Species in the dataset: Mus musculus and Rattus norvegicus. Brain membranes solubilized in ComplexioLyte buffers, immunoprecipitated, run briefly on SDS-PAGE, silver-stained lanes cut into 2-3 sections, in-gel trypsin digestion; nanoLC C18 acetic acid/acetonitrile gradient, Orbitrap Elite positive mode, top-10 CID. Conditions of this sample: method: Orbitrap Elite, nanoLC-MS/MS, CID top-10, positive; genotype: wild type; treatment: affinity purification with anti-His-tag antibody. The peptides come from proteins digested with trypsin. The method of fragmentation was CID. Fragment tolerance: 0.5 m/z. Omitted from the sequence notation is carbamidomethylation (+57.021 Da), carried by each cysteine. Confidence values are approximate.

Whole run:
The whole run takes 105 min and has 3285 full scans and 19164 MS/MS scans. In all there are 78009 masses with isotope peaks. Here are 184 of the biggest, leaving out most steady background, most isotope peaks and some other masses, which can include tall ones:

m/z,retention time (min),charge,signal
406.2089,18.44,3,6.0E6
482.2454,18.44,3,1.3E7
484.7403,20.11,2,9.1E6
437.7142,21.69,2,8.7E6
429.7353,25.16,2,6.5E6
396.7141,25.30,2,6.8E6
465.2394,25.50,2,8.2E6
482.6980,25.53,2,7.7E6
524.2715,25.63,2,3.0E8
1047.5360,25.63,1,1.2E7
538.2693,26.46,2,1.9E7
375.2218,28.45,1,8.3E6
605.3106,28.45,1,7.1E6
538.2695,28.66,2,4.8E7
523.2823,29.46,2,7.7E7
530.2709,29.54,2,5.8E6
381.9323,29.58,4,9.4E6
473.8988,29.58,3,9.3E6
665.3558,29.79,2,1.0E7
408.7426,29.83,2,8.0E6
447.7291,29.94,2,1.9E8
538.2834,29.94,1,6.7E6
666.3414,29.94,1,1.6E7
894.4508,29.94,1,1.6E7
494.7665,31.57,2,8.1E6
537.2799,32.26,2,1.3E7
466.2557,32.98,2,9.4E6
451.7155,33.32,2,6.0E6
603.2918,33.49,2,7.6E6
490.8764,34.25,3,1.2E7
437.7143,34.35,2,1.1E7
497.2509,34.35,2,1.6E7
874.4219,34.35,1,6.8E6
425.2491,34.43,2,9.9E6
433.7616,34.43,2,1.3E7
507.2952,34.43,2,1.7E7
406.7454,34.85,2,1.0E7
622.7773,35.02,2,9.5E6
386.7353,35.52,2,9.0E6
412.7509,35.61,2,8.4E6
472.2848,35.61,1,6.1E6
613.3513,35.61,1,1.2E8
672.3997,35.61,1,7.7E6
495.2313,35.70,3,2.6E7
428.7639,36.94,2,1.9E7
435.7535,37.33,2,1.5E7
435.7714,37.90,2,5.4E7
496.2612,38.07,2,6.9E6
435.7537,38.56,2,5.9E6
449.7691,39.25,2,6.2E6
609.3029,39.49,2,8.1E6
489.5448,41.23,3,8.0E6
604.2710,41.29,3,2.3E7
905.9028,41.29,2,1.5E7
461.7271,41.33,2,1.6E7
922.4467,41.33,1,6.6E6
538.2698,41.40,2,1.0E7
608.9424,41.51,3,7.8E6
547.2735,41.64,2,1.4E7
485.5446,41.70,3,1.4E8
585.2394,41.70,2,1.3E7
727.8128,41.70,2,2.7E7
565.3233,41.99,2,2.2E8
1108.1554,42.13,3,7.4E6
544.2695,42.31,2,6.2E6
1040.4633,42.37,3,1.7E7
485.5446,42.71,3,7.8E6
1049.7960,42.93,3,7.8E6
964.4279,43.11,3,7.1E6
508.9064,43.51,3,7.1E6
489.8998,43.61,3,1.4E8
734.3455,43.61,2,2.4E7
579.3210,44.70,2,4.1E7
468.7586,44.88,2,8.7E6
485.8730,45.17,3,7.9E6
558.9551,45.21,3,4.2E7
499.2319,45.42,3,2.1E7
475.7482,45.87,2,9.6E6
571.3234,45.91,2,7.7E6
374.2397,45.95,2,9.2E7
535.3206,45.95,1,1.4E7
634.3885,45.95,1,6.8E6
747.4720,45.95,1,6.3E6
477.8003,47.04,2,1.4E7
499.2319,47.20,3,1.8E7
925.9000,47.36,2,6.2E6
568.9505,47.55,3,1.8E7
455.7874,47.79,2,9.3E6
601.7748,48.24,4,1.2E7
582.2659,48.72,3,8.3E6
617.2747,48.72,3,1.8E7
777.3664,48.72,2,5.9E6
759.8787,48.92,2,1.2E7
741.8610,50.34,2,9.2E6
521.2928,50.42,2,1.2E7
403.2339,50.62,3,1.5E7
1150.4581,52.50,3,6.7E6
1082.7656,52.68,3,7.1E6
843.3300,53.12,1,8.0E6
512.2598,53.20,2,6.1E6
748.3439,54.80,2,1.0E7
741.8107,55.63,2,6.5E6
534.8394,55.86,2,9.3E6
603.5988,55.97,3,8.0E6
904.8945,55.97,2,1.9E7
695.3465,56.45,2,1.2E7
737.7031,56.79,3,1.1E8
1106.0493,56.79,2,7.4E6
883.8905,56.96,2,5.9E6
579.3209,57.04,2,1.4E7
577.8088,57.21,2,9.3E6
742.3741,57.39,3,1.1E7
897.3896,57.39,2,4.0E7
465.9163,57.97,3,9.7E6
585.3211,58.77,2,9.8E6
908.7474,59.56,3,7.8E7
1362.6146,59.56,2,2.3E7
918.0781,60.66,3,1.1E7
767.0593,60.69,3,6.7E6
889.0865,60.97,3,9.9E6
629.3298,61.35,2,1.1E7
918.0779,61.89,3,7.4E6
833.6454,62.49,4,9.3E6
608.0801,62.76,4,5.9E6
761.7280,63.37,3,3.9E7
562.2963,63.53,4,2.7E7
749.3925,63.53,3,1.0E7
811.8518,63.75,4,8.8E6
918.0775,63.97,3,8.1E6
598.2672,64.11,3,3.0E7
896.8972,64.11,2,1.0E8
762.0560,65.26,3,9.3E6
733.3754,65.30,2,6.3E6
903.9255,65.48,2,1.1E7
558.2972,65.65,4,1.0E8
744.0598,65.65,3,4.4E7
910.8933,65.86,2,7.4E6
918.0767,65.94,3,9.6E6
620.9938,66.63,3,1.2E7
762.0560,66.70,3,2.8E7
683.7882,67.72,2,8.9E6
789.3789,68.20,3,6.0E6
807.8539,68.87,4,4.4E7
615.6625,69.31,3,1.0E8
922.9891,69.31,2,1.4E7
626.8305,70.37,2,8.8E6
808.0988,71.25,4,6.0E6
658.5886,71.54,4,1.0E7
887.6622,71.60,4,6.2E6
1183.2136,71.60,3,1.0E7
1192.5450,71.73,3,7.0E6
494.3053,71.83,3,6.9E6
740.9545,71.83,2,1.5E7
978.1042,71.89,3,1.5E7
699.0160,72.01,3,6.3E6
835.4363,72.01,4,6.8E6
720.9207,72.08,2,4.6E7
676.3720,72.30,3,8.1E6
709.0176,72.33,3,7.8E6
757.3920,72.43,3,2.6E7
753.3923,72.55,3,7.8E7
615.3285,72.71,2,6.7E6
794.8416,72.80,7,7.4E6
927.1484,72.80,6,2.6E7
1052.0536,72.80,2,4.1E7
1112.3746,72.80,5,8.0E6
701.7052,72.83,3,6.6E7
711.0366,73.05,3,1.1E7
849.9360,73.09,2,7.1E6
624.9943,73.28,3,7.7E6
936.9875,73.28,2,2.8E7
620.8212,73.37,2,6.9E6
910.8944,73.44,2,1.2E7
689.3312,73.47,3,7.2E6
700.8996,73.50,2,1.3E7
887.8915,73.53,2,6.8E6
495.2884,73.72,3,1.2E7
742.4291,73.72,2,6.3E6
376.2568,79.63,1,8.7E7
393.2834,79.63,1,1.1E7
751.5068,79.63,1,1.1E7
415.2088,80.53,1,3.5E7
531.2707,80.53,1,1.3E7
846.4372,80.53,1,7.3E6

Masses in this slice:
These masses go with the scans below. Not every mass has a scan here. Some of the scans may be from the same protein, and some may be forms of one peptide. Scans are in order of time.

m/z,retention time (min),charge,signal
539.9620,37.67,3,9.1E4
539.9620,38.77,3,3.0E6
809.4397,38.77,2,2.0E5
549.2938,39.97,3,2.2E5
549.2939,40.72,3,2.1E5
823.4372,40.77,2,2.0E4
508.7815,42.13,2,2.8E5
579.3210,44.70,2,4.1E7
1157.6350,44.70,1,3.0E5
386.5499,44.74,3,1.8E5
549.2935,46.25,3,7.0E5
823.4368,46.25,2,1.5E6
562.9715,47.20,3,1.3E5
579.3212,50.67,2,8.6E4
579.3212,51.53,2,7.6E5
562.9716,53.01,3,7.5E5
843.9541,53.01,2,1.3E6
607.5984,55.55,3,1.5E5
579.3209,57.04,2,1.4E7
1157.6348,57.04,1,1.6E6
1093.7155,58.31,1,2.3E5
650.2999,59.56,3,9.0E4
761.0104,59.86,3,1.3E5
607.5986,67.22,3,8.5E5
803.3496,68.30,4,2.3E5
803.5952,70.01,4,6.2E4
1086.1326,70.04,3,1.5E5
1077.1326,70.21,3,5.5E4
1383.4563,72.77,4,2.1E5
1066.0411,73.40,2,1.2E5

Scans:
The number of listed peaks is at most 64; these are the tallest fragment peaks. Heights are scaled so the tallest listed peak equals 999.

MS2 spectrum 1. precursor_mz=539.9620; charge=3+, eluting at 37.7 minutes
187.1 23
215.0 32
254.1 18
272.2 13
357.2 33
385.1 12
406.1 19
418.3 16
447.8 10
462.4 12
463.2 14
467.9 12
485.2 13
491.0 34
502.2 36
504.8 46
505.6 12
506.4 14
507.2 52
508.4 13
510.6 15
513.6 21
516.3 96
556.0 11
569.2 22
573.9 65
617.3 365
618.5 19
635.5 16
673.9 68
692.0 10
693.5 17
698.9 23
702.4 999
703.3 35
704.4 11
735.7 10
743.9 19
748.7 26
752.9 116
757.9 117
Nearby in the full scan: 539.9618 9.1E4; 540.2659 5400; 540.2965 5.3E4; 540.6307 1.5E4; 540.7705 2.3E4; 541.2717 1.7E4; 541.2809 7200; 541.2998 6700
Fragment matches: 507.2 y5; 516.3 y10++; 573.9 y11++ +D; 617.3 y12++ +S; 673.9 y13++ +I; 702.4 y14++ +G; 752.9 y15++ +T; 215.0 b2 +LT; 569.2 b6-H2O; 187.1 a2; 357.2 a4; 508.4 y5 M+1
Top hit: LTGISDPVTVKTSGSR (99%)

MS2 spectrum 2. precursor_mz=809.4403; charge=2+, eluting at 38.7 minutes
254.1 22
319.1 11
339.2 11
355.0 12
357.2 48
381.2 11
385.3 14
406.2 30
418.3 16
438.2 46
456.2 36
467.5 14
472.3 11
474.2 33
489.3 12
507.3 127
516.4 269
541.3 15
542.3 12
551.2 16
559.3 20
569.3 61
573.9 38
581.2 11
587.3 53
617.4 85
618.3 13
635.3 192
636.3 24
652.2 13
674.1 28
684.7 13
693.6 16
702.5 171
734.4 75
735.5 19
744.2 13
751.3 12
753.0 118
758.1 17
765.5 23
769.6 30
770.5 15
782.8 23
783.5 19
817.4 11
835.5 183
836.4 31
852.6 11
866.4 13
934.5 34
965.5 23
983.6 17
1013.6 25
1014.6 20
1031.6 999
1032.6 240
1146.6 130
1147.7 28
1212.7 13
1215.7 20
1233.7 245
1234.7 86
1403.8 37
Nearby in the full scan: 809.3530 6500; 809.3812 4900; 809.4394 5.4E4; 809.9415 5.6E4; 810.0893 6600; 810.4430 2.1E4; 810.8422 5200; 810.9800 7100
Same neutral mass as scan 1, in a different charge state. Recurring here: scan 1's y5, y10++, y11++, y13++, y14++ and y15++.
Fragment matches: 319.1 y3 +GSR; 406.2 y4 +S; 507.3 y5 +T; 635.3 y6 +K; 734.4 y7 +V; 835.5 y8 +T; 934.5 y9 +V; 1031.6 y10 +P; 516.4 y10++; 1146.6 y11 +D; 573.9 y11++; 1233.7 y12 +S; 674.1 y13++ +I; 1403.8 y14 +G; 702.5 y14++; 753.0 y15++ +T; 587.3 b6; 783.5 b8 +PV; 983.6 b10 +TV; 1212.7 b12 +KT; 1013.6 y10-H2O; 254.1 b3-H2O; 569.3 b6-H2O; 765.5 b8-H2O; 965.5 b10-H2O; 357.2 a4; 617.4 y12++ or y6-H2O; 636.3 y6 M+1; 735.5 y7 M+1; 836.4 y8 M+1; 1032.6 y10 M+1; 1147.7 y11 M+1; 1234.7 y12 M+1
Top hit: LTGISDPVTVKTSGSR (99%)

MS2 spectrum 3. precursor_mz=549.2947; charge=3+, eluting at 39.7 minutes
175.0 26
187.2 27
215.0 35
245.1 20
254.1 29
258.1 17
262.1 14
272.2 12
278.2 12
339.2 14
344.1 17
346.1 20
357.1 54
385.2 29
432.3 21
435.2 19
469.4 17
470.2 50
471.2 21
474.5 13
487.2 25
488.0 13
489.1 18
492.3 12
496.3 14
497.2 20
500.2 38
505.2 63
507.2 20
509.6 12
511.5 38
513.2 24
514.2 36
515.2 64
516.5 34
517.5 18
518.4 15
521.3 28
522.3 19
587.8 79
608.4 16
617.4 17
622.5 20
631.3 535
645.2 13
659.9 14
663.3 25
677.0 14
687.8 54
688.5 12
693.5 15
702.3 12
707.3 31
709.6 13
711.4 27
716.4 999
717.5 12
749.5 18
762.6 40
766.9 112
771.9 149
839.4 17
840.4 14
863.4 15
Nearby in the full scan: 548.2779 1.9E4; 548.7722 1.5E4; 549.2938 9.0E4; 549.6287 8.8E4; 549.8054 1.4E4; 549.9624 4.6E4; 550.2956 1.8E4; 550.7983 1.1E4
Fragment matches: 175.0 y1 +R; 663.3 y6; 432.3 y8++ +TV; 587.8 y11++ +DPV; 631.3 y12++ +S; 687.8 y13++ +I; 716.4 y14++ +G; 766.9 y15++ +T; 215.0 b2 +LT; 385.2 b4 +GI; 245.1 y2-NH3; 254.1 b3-H2O; 187.2 a2
Top hit: LTGISDPVTVKTS[Formyl]GSR (40%) / LTGISDPVTVKT[Formyl]SGSR (20%) / LTGISDPVT[Formyl]VKTSGSR (10%) / LTGISDPVTVKTSGS[Formyl]R (10%)
The site of the modification is ambiguous.

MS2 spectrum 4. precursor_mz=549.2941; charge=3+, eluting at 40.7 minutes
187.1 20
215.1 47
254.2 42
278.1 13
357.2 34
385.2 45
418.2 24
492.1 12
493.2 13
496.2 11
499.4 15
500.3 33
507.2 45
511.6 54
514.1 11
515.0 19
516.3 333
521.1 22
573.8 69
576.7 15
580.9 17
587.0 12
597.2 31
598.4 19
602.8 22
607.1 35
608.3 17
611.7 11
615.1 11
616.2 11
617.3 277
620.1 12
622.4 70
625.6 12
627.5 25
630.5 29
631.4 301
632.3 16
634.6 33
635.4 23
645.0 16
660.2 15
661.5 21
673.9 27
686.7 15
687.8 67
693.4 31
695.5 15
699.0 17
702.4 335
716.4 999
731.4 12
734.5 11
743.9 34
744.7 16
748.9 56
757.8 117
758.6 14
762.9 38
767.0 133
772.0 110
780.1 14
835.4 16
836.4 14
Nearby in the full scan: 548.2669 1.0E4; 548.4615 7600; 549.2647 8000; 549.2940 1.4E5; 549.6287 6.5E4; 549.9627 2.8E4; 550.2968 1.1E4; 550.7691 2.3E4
Relative to scan 2, this peptide measures about 27.99 Da heavier. The peaks in common include that scan's y5, y10++ and y11++. Moved by the same mass, divided by the ion's charge: scan 2's y13++ to 687.8, y14++ to 716.4, y15++ to 767.0.
Fragment matches: 507.2 y5; 418.2 y8++ +TVK; 516.3 y10++ +PV; 573.8 y11++ +D; 631.4 y12++ +S[Formyl]; 687.8 y13++ +I; 716.4 y14++ +G; 767.0 y15++ +T; 215.1 b2 +LT; 385.2 b4 +GI; 500.3 b5 +S[Formyl]; 617.3 y6-H2O; 757.8 y15-H2O++; 597.2 b6-H2O
Top hit: LTGIS[Formyl]DPVTVKTSGSR (90%)

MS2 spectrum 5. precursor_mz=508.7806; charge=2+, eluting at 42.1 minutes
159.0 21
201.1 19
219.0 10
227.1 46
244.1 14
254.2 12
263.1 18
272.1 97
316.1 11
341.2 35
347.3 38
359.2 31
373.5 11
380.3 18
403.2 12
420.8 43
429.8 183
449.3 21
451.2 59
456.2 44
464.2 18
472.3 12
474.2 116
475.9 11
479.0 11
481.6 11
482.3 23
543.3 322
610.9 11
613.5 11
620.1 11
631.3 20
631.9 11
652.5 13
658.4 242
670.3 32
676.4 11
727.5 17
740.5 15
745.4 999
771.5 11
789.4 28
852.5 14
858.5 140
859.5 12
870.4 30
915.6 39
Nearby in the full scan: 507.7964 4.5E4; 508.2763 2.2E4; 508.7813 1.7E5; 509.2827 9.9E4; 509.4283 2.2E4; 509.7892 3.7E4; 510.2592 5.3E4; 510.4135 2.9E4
Fragment matches: 347.3 y3 +TVK; 543.3 y5 +PV; 658.4 y6 +D; 745.4 y7 +S; 858.5 y8 +I; 429.8 y8++; 915.6 y9 +G; 159.0 b2 +TG; 272.1 b3 +I; 359.2 b4 +S; 474.2 b5 +D; 670.3 b7 +PV; 870.4 b9 +TV; 420.8 y8-H2O++; 449.3 y9-H2O++; 341.2 b4-H2O; 456.2 b5-H2O; 859.5 y8 M+1
Top hit: TGISDPVTVK (99%)

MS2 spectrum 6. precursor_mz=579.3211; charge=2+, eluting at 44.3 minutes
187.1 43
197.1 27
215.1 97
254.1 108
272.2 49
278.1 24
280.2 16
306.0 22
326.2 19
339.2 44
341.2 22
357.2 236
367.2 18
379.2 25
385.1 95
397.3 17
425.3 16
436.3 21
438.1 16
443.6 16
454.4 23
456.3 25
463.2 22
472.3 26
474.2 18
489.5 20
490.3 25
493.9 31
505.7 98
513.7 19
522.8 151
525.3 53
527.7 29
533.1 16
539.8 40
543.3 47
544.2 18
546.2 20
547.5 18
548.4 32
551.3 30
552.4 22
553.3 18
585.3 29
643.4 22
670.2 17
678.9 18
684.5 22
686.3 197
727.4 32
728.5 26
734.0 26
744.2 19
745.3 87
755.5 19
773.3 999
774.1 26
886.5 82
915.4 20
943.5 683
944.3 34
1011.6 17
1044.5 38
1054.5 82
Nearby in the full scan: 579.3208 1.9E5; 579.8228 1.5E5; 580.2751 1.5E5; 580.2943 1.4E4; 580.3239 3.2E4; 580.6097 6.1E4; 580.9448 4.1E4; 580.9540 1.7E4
Against scan 4, this peptide measures about 488.23 Da lighter. Recurring here: that scan's b2 and b4. Shifted by that mass, divided by the ion's charge: scan 4's y15++ to 522.8 (y10++ here).
Fragment matches: 686.3 y6; 773.3 y7 +S; 886.5 y8 +I; 943.5 y9 +G; 1044.5 y10 +T; 522.8 y10++; 215.1 b2 +LT; 272.2 b3 +G; 385.1 b4 +I; 197.1 b2-H2O; 254.1 b3-H2O; 367.2 b4-H2O; 454.4 b5-H2O; 187.1 a2; 357.2 a4 or y3-H2O; 944.3 y9 M+1
Top hit: LTGISDPVT[Formyl]VK (80%)

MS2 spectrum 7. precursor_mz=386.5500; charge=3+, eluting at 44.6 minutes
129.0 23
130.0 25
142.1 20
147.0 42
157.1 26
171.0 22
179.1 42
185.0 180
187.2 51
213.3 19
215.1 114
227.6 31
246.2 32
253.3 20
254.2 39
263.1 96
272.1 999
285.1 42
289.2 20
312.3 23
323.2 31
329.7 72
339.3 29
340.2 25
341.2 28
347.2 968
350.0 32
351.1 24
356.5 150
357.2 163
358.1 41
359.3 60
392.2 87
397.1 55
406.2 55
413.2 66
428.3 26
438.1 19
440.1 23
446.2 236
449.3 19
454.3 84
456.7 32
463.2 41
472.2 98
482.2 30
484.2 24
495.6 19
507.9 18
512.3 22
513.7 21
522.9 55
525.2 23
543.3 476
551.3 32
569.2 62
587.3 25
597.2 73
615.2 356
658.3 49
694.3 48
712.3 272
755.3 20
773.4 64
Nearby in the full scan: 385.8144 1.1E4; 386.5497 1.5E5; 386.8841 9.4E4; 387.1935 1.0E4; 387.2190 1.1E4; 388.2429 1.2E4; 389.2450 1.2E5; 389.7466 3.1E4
Relative to scan 4, this peptide measures about 488.23 Da lighter. Recurring here: that scan's b2. Shifted by that mass, divided by the ion's charge: scan 4's y11++ to 329.7 (y6++ here), y14++ to 472.2 (y9++ here), y15++ to 522.9 (y10++ here).
Fragment matches: 147.0 y1 +K; 246.2 y2 +V; 347.2 y3 +T; 446.2 y4 +V; 543.3 y5 +P; 658.3 y6 +D; 329.7 y6++; 773.4 y7 +S[Formyl]; 472.2 y9++ +GI; 522.9 y10++ +T; 215.1 b2 +LT; 615.2 b6; 712.3 b7 +P; 356.5 b7++; 456.7 b9++ +VT; 130.0 y1-NH3; 263.1 y5-H2O++; 482.2 b5-H2O; 187.2 a2; 272.1 b3 or y5++
Top hit: LTGIS[Formyl]DPVTVK (85%)

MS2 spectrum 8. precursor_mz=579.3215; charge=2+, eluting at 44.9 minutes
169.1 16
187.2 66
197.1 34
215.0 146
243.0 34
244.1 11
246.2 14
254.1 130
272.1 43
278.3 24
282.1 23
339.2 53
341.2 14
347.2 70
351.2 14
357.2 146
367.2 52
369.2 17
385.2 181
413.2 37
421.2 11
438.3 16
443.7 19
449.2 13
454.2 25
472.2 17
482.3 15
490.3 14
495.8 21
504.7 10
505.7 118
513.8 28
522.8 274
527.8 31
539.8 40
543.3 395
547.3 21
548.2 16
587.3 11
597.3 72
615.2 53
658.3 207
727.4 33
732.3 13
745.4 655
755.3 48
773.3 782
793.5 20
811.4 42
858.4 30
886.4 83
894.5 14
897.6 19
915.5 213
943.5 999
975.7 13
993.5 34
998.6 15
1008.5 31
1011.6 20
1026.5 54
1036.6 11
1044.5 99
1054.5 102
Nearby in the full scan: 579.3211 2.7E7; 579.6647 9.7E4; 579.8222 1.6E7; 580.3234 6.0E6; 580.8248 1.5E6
Same neutral mass as scan 7, at another charge and at about the same time. The peaks in common include scan 7's b2, b6, y3, y5, y6, y7 and y10++.
Fragment matches: 347.2 y3 +TVK; 543.3 y5 +PV; 658.3 y6 +D; 773.3 y7 +S[Formyl]; 886.4 y8 +I; 943.5 y9 +G; 1044.5 y10 +T; 522.8 y10++; 215.0 b2 +LT; 272.1 b3 +G; 385.2 b4 +I; 615.2 b6 +S[Formyl]D; 811.4 b8 +PV; 1011.6 b10 +TV; 755.3 y7-H2O; 1026.5 y10-H2O; 197.1 b2-H2O; 254.1 b3-H2O; 367.2 b4-H2O; 597.3 b6-H2O; 993.5 b10-H2O; 187.2 a2; 357.2 a4
Top hit: LTGIS[Formyl]DPVTVK (90%)

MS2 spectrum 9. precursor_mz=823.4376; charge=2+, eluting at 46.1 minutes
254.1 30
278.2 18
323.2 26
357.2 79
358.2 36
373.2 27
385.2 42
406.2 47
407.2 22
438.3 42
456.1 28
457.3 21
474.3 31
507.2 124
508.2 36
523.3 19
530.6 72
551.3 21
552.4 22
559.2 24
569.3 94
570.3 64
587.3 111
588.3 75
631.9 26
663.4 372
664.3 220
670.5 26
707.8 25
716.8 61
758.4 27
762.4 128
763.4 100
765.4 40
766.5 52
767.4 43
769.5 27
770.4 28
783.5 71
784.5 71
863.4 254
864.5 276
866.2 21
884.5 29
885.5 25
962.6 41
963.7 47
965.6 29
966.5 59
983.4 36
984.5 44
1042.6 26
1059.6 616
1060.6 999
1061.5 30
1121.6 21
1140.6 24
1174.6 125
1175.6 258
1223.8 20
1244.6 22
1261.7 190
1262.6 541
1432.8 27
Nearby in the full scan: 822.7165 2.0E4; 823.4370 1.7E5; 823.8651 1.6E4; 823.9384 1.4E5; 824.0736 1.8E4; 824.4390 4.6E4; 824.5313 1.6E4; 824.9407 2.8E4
Compared with scan 2, this peptide measures about 27.99 Da heavier. Recurring here: that scan's b6, b8, b10, y4 and y5. Moved by the same mass: scan 2's y6 to 663.4, y7 to 762.4, y8 to 863.4, y9 to 962.6, y10 to 1059.6.
Fragment matches: 406.2 y4; 507.2 y5 +T; 663.4 y6 +K[Formyl]; 762.4 y7 +V; 863.4 y8 +T; 962.6 y9 +V; 1059.6 y10 +P; 1174.6 y11 +D; 1261.7 y12 +S; 385.2 b4; 587.3 b6 +SD; 783.5 b8 +PV; 884.5 b9 +T; 983.4 b10 +V; 1042.6 y10-NH3; 1244.6 y12-NH3; 254.1 b3-H2O; 569.3 b6-H2O; 765.4 b8-H2O; 965.6 b10-H2O; 1121.6 b11-H2O; 1223.8 b12-NH3; 357.2 a4; 508.2 y5 M+1
Top hit: LTGISDPVTVK[Formyl]TSGSR (85%)

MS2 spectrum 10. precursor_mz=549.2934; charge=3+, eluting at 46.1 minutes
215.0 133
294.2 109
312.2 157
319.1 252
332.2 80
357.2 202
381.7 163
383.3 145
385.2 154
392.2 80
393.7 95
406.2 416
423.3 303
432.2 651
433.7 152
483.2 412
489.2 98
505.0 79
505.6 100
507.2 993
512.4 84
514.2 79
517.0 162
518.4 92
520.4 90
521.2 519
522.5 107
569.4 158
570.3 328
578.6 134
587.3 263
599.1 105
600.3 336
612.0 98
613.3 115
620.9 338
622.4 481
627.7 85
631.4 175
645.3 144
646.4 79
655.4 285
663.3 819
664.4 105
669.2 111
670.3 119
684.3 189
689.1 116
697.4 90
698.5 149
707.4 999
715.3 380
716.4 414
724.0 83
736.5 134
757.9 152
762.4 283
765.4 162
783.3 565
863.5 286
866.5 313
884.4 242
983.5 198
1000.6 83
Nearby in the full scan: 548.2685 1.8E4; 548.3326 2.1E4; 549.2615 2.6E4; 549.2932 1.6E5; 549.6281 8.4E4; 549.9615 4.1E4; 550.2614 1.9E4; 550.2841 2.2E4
Same precursor as scan 4, but 5 min later. A modification may sit on another residue here, which would move the fragments between the two sites. Recurring here: scan 4's b2, b4, y5, y12++ and y14++.
Fragment matches: 319.1 y3 +GSR; 406.2 y4 +S; 507.2 y5 +T; 663.3 y6 +K[Formyl]; 332.2 y6++; 762.4 y7 +V; 381.7 y7++; 863.5 y8 +T; 432.2 y8++; 631.4 y12++; 716.4 y14++ +GI; 215.0 b2 +LT; 385.2 b4 +GI; 587.3 b6 +SD; 684.3 b7 +P; 783.3 b8 +V; 884.4 b9 +T; 983.5 b10 +V; 570.3 b11++ +K[Formyl]; 620.9 b12++ +T; 736.5 b15++ +SGS; 489.2 y5-H2O; 645.3 y6-H2O; 765.4 b8-H2O; 383.3 b8-H2O++; 866.5 b9-H2O; 433.7 b9-H2O++; 483.2 b10-H2O++; 655.4 b13-H2O++; 357.2 a4; 392.2 b8++ or y11+++; 646.4 y6-H2O M+1
Top hit: LTGISDPVTVK[Formyl]TSGSR (90%)

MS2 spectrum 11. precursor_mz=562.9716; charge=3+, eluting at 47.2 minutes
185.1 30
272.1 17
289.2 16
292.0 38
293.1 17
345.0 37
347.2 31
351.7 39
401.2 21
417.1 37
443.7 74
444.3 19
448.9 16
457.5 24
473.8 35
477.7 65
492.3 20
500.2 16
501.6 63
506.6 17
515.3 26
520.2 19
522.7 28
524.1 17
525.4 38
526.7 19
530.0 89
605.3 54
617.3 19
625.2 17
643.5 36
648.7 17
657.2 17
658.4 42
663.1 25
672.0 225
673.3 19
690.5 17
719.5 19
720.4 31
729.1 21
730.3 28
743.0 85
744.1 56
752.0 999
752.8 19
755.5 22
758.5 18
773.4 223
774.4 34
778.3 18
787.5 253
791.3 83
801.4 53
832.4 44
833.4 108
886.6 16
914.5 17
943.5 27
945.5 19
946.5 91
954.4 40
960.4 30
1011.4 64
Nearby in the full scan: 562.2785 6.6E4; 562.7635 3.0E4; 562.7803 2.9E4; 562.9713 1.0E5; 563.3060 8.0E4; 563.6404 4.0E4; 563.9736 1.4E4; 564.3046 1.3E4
Against scan 8, the neutral mass is about 529.26 Da heavier. The peaks in common include that scan's y3, y6, y7, y9 and y10++. Shifted by that mass: scan 8's b3 to 801.4 (b8 here).
Fragment matches: 347.2 y3 +TVK; 658.4 y6 +DPV; 773.4 y7 +S[Formyl]; 443.7 y8++ +I; 943.5 y9 +G; 522.7 y10++ +T; 672.0 y13++ +GKL; 752.0 y14++ +C; 787.5 y15++ +A; 185.1 b2 +LA; 345.0 b3 +C; 530.0 b5 +GK; 801.4 b8 +LTG; 401.2 b8++; 515.3 b10++ +IS[Formyl]; 743.0 y14-H2O++; 1011.4 b10-H2O; 774.4 y7 M+1
Top hit: LACGKLTGIS[Formyl]DPVTVK (90%)

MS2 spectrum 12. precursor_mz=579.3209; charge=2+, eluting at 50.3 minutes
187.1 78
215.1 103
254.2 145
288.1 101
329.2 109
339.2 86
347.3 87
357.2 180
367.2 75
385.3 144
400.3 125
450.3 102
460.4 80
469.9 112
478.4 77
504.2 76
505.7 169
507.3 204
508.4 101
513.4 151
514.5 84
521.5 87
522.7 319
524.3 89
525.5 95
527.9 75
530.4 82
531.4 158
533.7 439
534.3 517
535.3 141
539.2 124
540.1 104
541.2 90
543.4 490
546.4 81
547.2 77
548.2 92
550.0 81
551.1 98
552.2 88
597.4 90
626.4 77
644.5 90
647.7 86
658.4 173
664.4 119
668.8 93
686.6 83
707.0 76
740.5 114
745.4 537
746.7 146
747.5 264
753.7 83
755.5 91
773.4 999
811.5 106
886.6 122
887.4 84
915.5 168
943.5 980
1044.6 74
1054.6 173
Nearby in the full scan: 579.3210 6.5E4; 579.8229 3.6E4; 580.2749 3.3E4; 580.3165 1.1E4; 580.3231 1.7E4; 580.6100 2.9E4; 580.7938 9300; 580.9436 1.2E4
The same neutral mass as scan 7, in a different charge state, but 6 min later. The peaks in common include that scan's b2, y3, y5, y6, y7 and y10++.
Fragment matches: 347.3 y3 +TVK; 543.4 y5 +PV; 658.4 y6 +D; 773.4 y7 +S[Formyl]; 886.6 y8 +I; 943.5 y9 +G; 1044.6 y10 +T; 522.7 y10++; 215.1 b2 +LT; 385.3 b4 +GI; 811.5 b8; 329.2 y3-H2O; 254.2 b3-H2O; 367.2 b4-H2O; 597.4 b6-H2O; 187.1 a2; 357.2 a4; 887.4 y8 M+1
Top hit: LTGIS[Formyl]DPVTVK (90%)

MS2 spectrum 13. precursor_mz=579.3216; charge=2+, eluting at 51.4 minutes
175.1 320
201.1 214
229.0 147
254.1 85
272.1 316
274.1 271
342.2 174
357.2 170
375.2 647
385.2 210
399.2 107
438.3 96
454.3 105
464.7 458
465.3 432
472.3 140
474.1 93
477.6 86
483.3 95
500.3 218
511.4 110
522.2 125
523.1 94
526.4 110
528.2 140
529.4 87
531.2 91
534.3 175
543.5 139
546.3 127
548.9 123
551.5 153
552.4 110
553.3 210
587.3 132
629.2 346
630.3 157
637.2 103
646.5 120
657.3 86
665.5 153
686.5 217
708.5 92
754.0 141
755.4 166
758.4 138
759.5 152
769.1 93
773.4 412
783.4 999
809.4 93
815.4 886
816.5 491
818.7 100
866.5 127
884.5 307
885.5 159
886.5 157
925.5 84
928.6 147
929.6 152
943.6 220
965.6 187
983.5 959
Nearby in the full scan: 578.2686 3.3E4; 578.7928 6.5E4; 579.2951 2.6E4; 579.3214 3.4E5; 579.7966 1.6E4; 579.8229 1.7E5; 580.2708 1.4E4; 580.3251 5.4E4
Fragment matches: none made
Top hit: none found

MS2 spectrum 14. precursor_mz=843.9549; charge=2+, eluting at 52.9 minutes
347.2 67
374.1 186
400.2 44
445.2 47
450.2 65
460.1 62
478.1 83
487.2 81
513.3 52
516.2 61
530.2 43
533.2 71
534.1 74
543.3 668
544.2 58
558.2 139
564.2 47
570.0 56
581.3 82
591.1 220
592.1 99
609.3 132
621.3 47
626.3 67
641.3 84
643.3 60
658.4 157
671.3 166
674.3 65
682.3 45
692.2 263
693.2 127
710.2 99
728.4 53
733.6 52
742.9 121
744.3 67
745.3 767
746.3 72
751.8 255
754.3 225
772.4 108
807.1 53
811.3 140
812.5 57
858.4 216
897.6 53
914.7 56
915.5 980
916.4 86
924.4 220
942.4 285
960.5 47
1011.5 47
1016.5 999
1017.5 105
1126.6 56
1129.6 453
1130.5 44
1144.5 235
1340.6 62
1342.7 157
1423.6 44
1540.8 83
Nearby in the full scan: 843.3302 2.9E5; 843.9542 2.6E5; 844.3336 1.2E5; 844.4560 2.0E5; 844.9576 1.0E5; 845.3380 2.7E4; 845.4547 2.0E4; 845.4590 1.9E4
The same neutral mass as scan 11, at another charge, but 6 min later. A modification may sit on another residue here, which would move the fragments between the two sites. Shared peaks include that scan's y3, y6 and y14++.
Fragment matches: 347.2 y3 +TVK; 543.3 y5 +PV; 658.4 y6 +D; 745.3 y7 +S; 858.4 y8 +I; 915.5 y9 +G; 1016.5 y10 +T; 1129.6 y11 +L; 1342.7 y13 +GK[Formyl]; 751.8 y14++ +C; 558.2 b5; 671.3 b6 +L; 772.4 b7 +T; 942.4 b9 +GI; 1144.5 b11 +SD; 621.3 b12++ +P; 1340.6 b13 +V; 1540.8 b15 +TV; 641.3 y6-NH3; 728.4 y7-NH3; 897.6 y9-H2O; 742.9 y14-H2O++; 754.3 b7-H2O; 811.3 b8-H2O; 924.4 b9-H2O; 1011.5 b10-H2O; 1126.6 b11-H2O; 1423.6 b14-H2O; 374.1 a4; 530.2 a5; 744.3 a7; 544.2 y5 M+1; 746.3 y7 M+1; 916.4 y9 M+1; 1017.5 y10 M+1; 1130.5 y11 M+1
Top hit: LACGK[Formyl]LTGISDPVTVK (90%)

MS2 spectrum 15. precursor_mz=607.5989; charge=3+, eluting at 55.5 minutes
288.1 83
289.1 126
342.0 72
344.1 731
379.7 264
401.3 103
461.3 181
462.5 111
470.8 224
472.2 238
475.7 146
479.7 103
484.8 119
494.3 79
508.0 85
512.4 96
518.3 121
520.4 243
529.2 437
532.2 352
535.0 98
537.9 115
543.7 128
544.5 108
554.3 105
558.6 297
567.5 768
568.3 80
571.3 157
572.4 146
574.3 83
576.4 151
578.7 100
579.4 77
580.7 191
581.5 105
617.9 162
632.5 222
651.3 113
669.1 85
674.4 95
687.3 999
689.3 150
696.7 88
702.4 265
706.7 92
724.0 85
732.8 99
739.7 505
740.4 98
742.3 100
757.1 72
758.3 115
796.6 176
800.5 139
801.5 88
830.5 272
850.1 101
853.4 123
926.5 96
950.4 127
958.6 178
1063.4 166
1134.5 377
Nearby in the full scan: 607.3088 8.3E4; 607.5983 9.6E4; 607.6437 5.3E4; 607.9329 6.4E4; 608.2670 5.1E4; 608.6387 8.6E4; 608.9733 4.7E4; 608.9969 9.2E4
Fragment matches: 289.1 y2 +NR; 461.3 y4 +GD; 687.3 y6 +PE; 344.1 y6++; 758.3 y7 +A; 379.7 y7++; 484.8 y9++ +PL; 853.4 b7; 950.4 b8 +P; 1063.4 b9 +L; 532.2 b9++; 1134.5 b10 +A; 567.5 b10++; 475.7 b8++ or y9-H2O++
Top hit: [Formyl]-FGSWMTDPLAPEGDNR (20%) / FGS[Formyl]WMTDPLAPEGDNR (10%) / FGSWMT[Formyl]DPLAPEGDNR (5%)
The site of the modification is ambiguous.

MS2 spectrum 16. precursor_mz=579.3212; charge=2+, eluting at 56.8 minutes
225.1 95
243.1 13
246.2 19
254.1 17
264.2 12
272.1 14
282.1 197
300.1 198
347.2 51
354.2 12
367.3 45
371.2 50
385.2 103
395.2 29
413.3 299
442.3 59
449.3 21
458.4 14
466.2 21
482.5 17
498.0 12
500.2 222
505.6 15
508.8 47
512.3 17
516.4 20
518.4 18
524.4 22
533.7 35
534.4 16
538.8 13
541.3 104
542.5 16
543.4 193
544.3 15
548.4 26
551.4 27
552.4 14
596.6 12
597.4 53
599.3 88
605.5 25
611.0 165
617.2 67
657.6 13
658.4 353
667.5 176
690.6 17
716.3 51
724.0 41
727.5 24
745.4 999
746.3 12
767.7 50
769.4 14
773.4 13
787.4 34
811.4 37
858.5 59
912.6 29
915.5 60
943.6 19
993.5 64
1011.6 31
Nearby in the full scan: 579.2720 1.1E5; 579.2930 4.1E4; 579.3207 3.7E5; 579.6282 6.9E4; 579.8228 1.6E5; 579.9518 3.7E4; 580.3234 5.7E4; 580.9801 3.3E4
Same neutral mass as scan 7, at another charge, but 12 min later. A modification may sit on another residue here, which would move the fragments between the two sites. Shared peaks include scan 7's y3, y5 and y6.
Fragment matches: 347.2 y3 +TVK; 543.4 y5 +PV; 658.4 y6 +D; 745.4 y7 +S; 858.5 y8 +I; 915.5 y9 +G; 508.8 y10++ +T; 300.1 b3 +[Formyl]-LTG; 413.3 b4 +I; 500.2 b5 +S; 811.4 b8 +DPV; 912.6 b9 +T; 1011.6 b10 +V; 727.5 y7-H2O; 449.3 y9-H2O++; 225.1 b2-H2O; 282.1 b3-H2O; 395.2 b4-H2O; 597.4 b6-H2O; 993.5 b10-H2O; 385.2 a4; 544.3 y5 M+1; 746.3 y7 M+1
Top hit: [Formyl]-LTGISDPVTVK (85%)

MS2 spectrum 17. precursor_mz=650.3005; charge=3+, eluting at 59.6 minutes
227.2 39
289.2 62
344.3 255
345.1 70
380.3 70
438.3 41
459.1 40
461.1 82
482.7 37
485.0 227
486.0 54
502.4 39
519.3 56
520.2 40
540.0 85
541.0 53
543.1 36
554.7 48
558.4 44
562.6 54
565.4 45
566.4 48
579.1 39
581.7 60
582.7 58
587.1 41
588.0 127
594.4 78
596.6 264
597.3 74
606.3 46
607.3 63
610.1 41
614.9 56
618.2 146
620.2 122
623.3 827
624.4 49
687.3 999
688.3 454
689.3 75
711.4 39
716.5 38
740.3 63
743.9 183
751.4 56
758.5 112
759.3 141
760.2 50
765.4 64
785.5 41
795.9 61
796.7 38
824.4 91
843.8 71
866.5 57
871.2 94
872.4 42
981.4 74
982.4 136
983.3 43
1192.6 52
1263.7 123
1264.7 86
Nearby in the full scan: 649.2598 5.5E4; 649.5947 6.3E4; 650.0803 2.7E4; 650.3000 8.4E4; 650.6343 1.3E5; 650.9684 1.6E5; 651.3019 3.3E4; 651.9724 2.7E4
Fragment matches: 289.2 y2 +NR; 461.1 y4 +GD; 687.3 y6 +PE; 758.5 y7 +A; 871.2 y8 +L; 485.0 y9++ +P; 751.4 y13++; 765.4 b6; 866.5 b7 +T; 981.4 b8 +D; 540.0 b9++ +P; 596.6 b10++ +L; 740.3 y7-H2O; 344.3 y6++ or b3-NH3; 688.3 y6 M+1
Top hit: RFGSWMTDPLAPEGDNR (99%)

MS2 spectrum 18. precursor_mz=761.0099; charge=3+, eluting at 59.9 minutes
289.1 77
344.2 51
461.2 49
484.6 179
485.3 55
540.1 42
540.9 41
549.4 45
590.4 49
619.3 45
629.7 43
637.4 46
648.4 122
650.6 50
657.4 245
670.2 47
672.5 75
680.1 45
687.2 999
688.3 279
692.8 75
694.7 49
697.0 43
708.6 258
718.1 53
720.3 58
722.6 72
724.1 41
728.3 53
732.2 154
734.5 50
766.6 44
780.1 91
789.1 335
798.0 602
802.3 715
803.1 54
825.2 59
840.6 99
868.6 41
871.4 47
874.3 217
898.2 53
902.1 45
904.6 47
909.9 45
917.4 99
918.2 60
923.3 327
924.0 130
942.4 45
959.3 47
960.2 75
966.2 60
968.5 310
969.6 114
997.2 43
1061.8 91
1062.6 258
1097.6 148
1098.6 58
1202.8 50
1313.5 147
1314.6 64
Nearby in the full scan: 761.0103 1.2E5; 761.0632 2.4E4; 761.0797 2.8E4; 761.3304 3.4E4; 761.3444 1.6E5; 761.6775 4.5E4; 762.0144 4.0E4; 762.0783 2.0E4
Relative to scan 17, the neutral mass is about 332.13 Da heavier. Recurring here: that scan's y2, y4, y6, y8 and y9++. Moved by the same mass: that scan's b6 to 1097.6 (b10 here), b8 to 1313.5 (b12 here).
Fragment matches: 289.1 y2 +NR; 461.2 y4 +GD; 687.2 y6 +PE; 344.2 y6++; 871.4 y8 +LA; 968.5 y9 +P; 484.6 y9++; 1097.6 b10; 549.4 b10++; 1313.5 b12 +TD; 657.4 b12++; 798.0 b15++ +PLA; 670.2 y6-NH3; 619.3 b6-NH3; 648.4 b12-H2O++; 789.1 b15-H2O++; 688.3 y6 M+1; 969.6 y9 M+1; 1098.6 b10 M+1; 1314.6 b12 M+1
Top hit: TSGSRFGSWMTDPLAPEGDNR (90%)

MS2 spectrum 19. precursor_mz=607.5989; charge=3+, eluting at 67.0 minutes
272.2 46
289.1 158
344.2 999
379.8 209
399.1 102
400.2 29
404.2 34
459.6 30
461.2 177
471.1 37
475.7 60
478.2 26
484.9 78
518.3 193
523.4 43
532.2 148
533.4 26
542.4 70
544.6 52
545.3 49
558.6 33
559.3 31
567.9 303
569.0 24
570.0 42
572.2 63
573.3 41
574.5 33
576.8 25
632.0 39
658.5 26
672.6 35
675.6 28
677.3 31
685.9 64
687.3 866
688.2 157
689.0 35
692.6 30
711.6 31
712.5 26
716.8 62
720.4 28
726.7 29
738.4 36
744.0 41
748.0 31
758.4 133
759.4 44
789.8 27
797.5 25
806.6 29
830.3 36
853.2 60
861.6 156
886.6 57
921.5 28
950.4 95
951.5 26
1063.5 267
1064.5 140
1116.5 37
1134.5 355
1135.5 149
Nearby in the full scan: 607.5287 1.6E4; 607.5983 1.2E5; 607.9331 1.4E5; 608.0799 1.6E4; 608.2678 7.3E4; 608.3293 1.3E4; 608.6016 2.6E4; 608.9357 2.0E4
Fragment matches: 289.1 y2 +NR; 404.2 y3 +D; 461.2 y4 +G; 687.3 y6 +PE; 344.2 y6++; 758.4 y7 +A; 379.8 y7++; 542.4 y10++ +DPL; 478.2 b4; 738.4 b6 +MT[Formyl]; 950.4 b8 +DP; 1063.5 b9 +L; 532.2 b9++; 1134.5 b10 +A; 567.9 b10++; 272.2 y2-NH3; 572.2 y5-H2O; 720.4 b6-H2O; 1116.5 b10-H2O; 688.2 y6 M+1; 759.4 y7 M+1; 1064.5 b9 M+1; 1135.5 b10 M+1
Top hit: FGSWMT[Formyl]DPLAPEGDNR (40%) / [Formyl]-FGSWMTDPLAPEGDNR (40%) / FGS[Formyl]WMTDPLAPEGDNR (10%)
The site of the modification is ambiguous.

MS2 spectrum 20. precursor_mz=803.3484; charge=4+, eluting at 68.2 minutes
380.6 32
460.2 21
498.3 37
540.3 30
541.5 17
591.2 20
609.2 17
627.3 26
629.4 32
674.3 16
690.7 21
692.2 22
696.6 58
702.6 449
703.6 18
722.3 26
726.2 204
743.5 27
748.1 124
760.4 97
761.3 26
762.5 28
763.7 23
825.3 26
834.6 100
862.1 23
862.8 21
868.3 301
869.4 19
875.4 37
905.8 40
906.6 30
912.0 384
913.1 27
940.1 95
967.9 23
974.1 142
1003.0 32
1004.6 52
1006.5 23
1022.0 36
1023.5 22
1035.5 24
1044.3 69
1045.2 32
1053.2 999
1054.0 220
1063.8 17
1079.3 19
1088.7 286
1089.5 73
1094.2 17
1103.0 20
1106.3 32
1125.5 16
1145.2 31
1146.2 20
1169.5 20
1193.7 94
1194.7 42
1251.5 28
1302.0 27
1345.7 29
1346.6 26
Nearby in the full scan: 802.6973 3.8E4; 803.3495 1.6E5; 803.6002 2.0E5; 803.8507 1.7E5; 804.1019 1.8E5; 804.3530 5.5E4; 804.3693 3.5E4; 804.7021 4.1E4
Fragment matches: 540.3 y4; 760.4 y6 +GY; 875.4 y7 +D; 1006.5 y8 +M; 1169.5 y9 +Y; 940.1 y15++; 1004.6 y16++ +E; 1053.2 y17++ +P; 702.6 y17+++; 1088.7 y18++ +A; 726.2 y18+++; 1145.2 y19++ +L; 1193.7 y20++ +P; 834.6 y21+++ +D; 868.3 y22+++ +T; 974.1 y24+++ +WM; 825.3 b7; 1035.5 b9 +PL; 460.2 b4-H2O; 692.2 b6-H2O; 761.3 y6 M+1
Top hit: FGSWMTDPLAPEGD[Dehydrated]NRVWYMDGYHNNR (80%) / FGSWMTDPLAPE[Dehydrated]GDNRVWYMDGYHNNR (5%)
The site of the modification is ambiguous.

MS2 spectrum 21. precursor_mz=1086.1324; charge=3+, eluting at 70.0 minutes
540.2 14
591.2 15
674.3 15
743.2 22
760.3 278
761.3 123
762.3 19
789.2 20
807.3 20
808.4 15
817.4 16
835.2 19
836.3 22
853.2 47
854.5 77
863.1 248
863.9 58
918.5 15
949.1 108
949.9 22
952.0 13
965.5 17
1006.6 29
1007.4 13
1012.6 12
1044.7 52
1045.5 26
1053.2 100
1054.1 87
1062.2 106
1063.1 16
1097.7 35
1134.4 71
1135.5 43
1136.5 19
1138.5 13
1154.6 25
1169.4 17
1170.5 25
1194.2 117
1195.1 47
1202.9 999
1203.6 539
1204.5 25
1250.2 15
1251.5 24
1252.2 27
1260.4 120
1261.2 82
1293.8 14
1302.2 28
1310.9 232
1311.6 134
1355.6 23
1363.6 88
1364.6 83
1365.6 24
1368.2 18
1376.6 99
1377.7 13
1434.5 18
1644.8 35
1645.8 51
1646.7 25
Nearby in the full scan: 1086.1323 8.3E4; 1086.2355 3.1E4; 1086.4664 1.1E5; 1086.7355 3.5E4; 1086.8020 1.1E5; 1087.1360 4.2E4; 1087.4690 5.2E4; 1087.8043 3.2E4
Fragment matches: 760.3 y6; 1006.6 y8 +MD; 1355.6 y10 +WY; 863.1 y13++ +NRV; 949.1 y15++ +GD; 1062.2 y17++ +PE; 1097.7 y18++ +A; 1202.9 y20++ +PL; 1260.4 y21++ +D; 1310.9 y22++ +T; 853.2 b7; 1134.4 b10 +PLA; 1044.7 b18++; 743.2 y6-NH3; 1203.6 a11; 1053.2 y17-H2O++ or y17-NH3++; 761.3 y6 M+1; 1007.4 y8 M+1; 1135.5 b10 M+1
Top hit: FGS[Formyl]WMTDPLAPEGDNRVWYMDGYHNNR (40%) / [Formyl]-FGSWMTDPLAPEGDNRVWYMDGYHNNR (35%) / FGSWMT[Formyl]DPLAPEGDNRVWYMDGYHNNR (10%)
The site of the modification is ambiguous.

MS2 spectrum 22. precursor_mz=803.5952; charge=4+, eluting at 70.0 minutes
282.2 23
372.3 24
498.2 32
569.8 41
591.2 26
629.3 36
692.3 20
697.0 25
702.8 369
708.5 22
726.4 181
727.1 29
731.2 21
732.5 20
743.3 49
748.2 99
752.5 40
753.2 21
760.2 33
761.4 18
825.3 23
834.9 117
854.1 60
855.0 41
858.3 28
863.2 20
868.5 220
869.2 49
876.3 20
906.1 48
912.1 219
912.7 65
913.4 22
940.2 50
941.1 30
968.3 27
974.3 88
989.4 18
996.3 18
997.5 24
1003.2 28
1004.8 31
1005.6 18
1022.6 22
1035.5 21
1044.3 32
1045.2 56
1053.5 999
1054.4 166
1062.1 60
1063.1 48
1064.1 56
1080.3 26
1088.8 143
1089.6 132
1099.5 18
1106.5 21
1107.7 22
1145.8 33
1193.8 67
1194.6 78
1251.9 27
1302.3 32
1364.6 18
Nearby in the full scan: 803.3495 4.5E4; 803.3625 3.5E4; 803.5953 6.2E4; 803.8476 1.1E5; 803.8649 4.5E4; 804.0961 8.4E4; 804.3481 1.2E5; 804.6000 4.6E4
Fragment matches: none made
Top hit: no reliable match

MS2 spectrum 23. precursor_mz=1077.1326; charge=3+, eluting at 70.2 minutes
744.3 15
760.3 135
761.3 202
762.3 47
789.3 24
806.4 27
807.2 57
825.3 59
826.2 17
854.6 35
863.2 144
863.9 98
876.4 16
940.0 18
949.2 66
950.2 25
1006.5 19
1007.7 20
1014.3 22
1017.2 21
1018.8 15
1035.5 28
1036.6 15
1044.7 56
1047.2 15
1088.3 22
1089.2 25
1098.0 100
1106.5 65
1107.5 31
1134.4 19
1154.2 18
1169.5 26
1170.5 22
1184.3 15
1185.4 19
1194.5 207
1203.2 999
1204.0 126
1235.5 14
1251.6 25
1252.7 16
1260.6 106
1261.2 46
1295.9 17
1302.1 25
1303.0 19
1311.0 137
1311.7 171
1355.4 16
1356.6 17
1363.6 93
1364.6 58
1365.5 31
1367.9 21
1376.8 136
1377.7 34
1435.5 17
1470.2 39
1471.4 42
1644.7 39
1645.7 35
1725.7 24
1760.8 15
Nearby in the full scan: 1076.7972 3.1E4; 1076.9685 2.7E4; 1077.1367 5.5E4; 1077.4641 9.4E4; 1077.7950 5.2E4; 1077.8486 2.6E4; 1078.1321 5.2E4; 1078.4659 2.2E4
Fragment matches: 761.3 y6; 806.4 y12++; 1725.7 y13 +N; 863.2 y13++; 1098.0 y18++; 1203.2 y20++ +PL; 1260.6 y21++ +D; 1311.0 y22++ +T; 1376.8 y23++ +M; 825.3 b7; 1035.5 b9 +PL; 1106.5 b10 +A; 1471.4 b25++; 1251.6 y21-H2O++; 1302.1 y22-H2O++; 807.2 b7-H2O; 1194.5 y20-NH3++ or y20-H2O++; 762.3 y6 M+1; 826.2 b7 M+1; 1036.6 b9 M+1; 1107.5 b10 M+1
Top hit: FGSWMTDPLAPEGDNRVWYMDGYHN[Deamidated]NR (55%) / FGSWMTDPLAPEGDNRVWYMDGYHNN[Deamidated]R (30%) / FGSWMTDPLAPEGDN[Deamidated]RVWYMDGYHNNR (5%)
The site of the modification is ambiguous.

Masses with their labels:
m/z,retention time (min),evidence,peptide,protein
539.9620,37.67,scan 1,LTGISDPVTVKTSGSR,Olfm1
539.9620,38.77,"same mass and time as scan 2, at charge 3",LTGISDPVTVKTSGSR,Olfm1
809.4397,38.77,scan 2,LTGISDPVTVKTSGSR,Olfm1
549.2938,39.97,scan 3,LTGISDPVTVKTS[Formyl]GSR (only a guess),"Olfm1, if the peptide is right"
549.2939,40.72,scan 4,LTGIS[Formyl]DPVTVKTSGSR,Olfm1
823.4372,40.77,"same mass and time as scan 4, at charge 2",LTGIS[Formyl]DPVTVKTSGSR,Olfm1
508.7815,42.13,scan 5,TGISDPVTVK,Olfm1
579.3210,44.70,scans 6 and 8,LTGIS[Formyl]DPVTVK,Olfm1
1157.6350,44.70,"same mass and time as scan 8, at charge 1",LTGIS[Formyl]DPVTVK,Olfm1
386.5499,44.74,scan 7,LTGIS[Formyl]DPVTVK,Olfm1
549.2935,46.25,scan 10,LTGISDPVTVK[Formyl]TSGSR,Olfm1
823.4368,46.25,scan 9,LTGISDPVTVK[Formyl]TSGSR,Olfm1
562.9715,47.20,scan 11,LACGKLTGIS[Formyl]DPVTVK,Olfm1
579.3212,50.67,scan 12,LTGIS[Formyl]DPVTVK,Olfm1
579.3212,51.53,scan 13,no label,-
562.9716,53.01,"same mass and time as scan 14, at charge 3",LACGK[Formyl]LTGISDPVTVK,Olfm1
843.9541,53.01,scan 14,LACGK[Formyl]LTGISDPVTVK,Olfm1
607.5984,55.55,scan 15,[Formyl]-FGSWMTDPLAPEGDNR (only a guess),"Olfm1, if the peptide is right"
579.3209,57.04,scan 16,[Formyl]-LTGISDPVTVK,Olfm1
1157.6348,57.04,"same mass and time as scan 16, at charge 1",[Formyl]-LTGISDPVTVK,Olfm1
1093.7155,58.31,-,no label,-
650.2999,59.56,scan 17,RFGSWMTDPLAPEGDNR,Olfm1
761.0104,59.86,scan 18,TSGSRFGSWMTDPLAPEGDNR,Olfm1
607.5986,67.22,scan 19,FGSWMT[Formyl]DPLAPEGDNR (site uncertain),Olfm1
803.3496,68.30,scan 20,FGSWMTDPLAPEGD[Dehydrated]NRVWYMDGYHNNR (site uncertain),Olfm1
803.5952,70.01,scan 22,no label,-
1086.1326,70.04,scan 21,FGS[Formyl]WMTDPLAPEGDNRVWYMDGYHNNR (site uncertain),Olfm1
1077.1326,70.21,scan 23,FGSWMTDPLAPEGDNRVWYMDGYHN[Deamidated]NR (site uncertain),Olfm1
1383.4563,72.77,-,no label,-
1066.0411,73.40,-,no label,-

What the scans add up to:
- Scans 1, 2, 4, 5, 7, 8, 9, 10, 11, 12, 14, 16, 17, 18, 19, 20, 21 and 23: 8 peptides of Noelin (Olfm1, O88998). These scans cover residues 225-272 of its 485 residues. Scans 3, 6 and 15 may belong here too.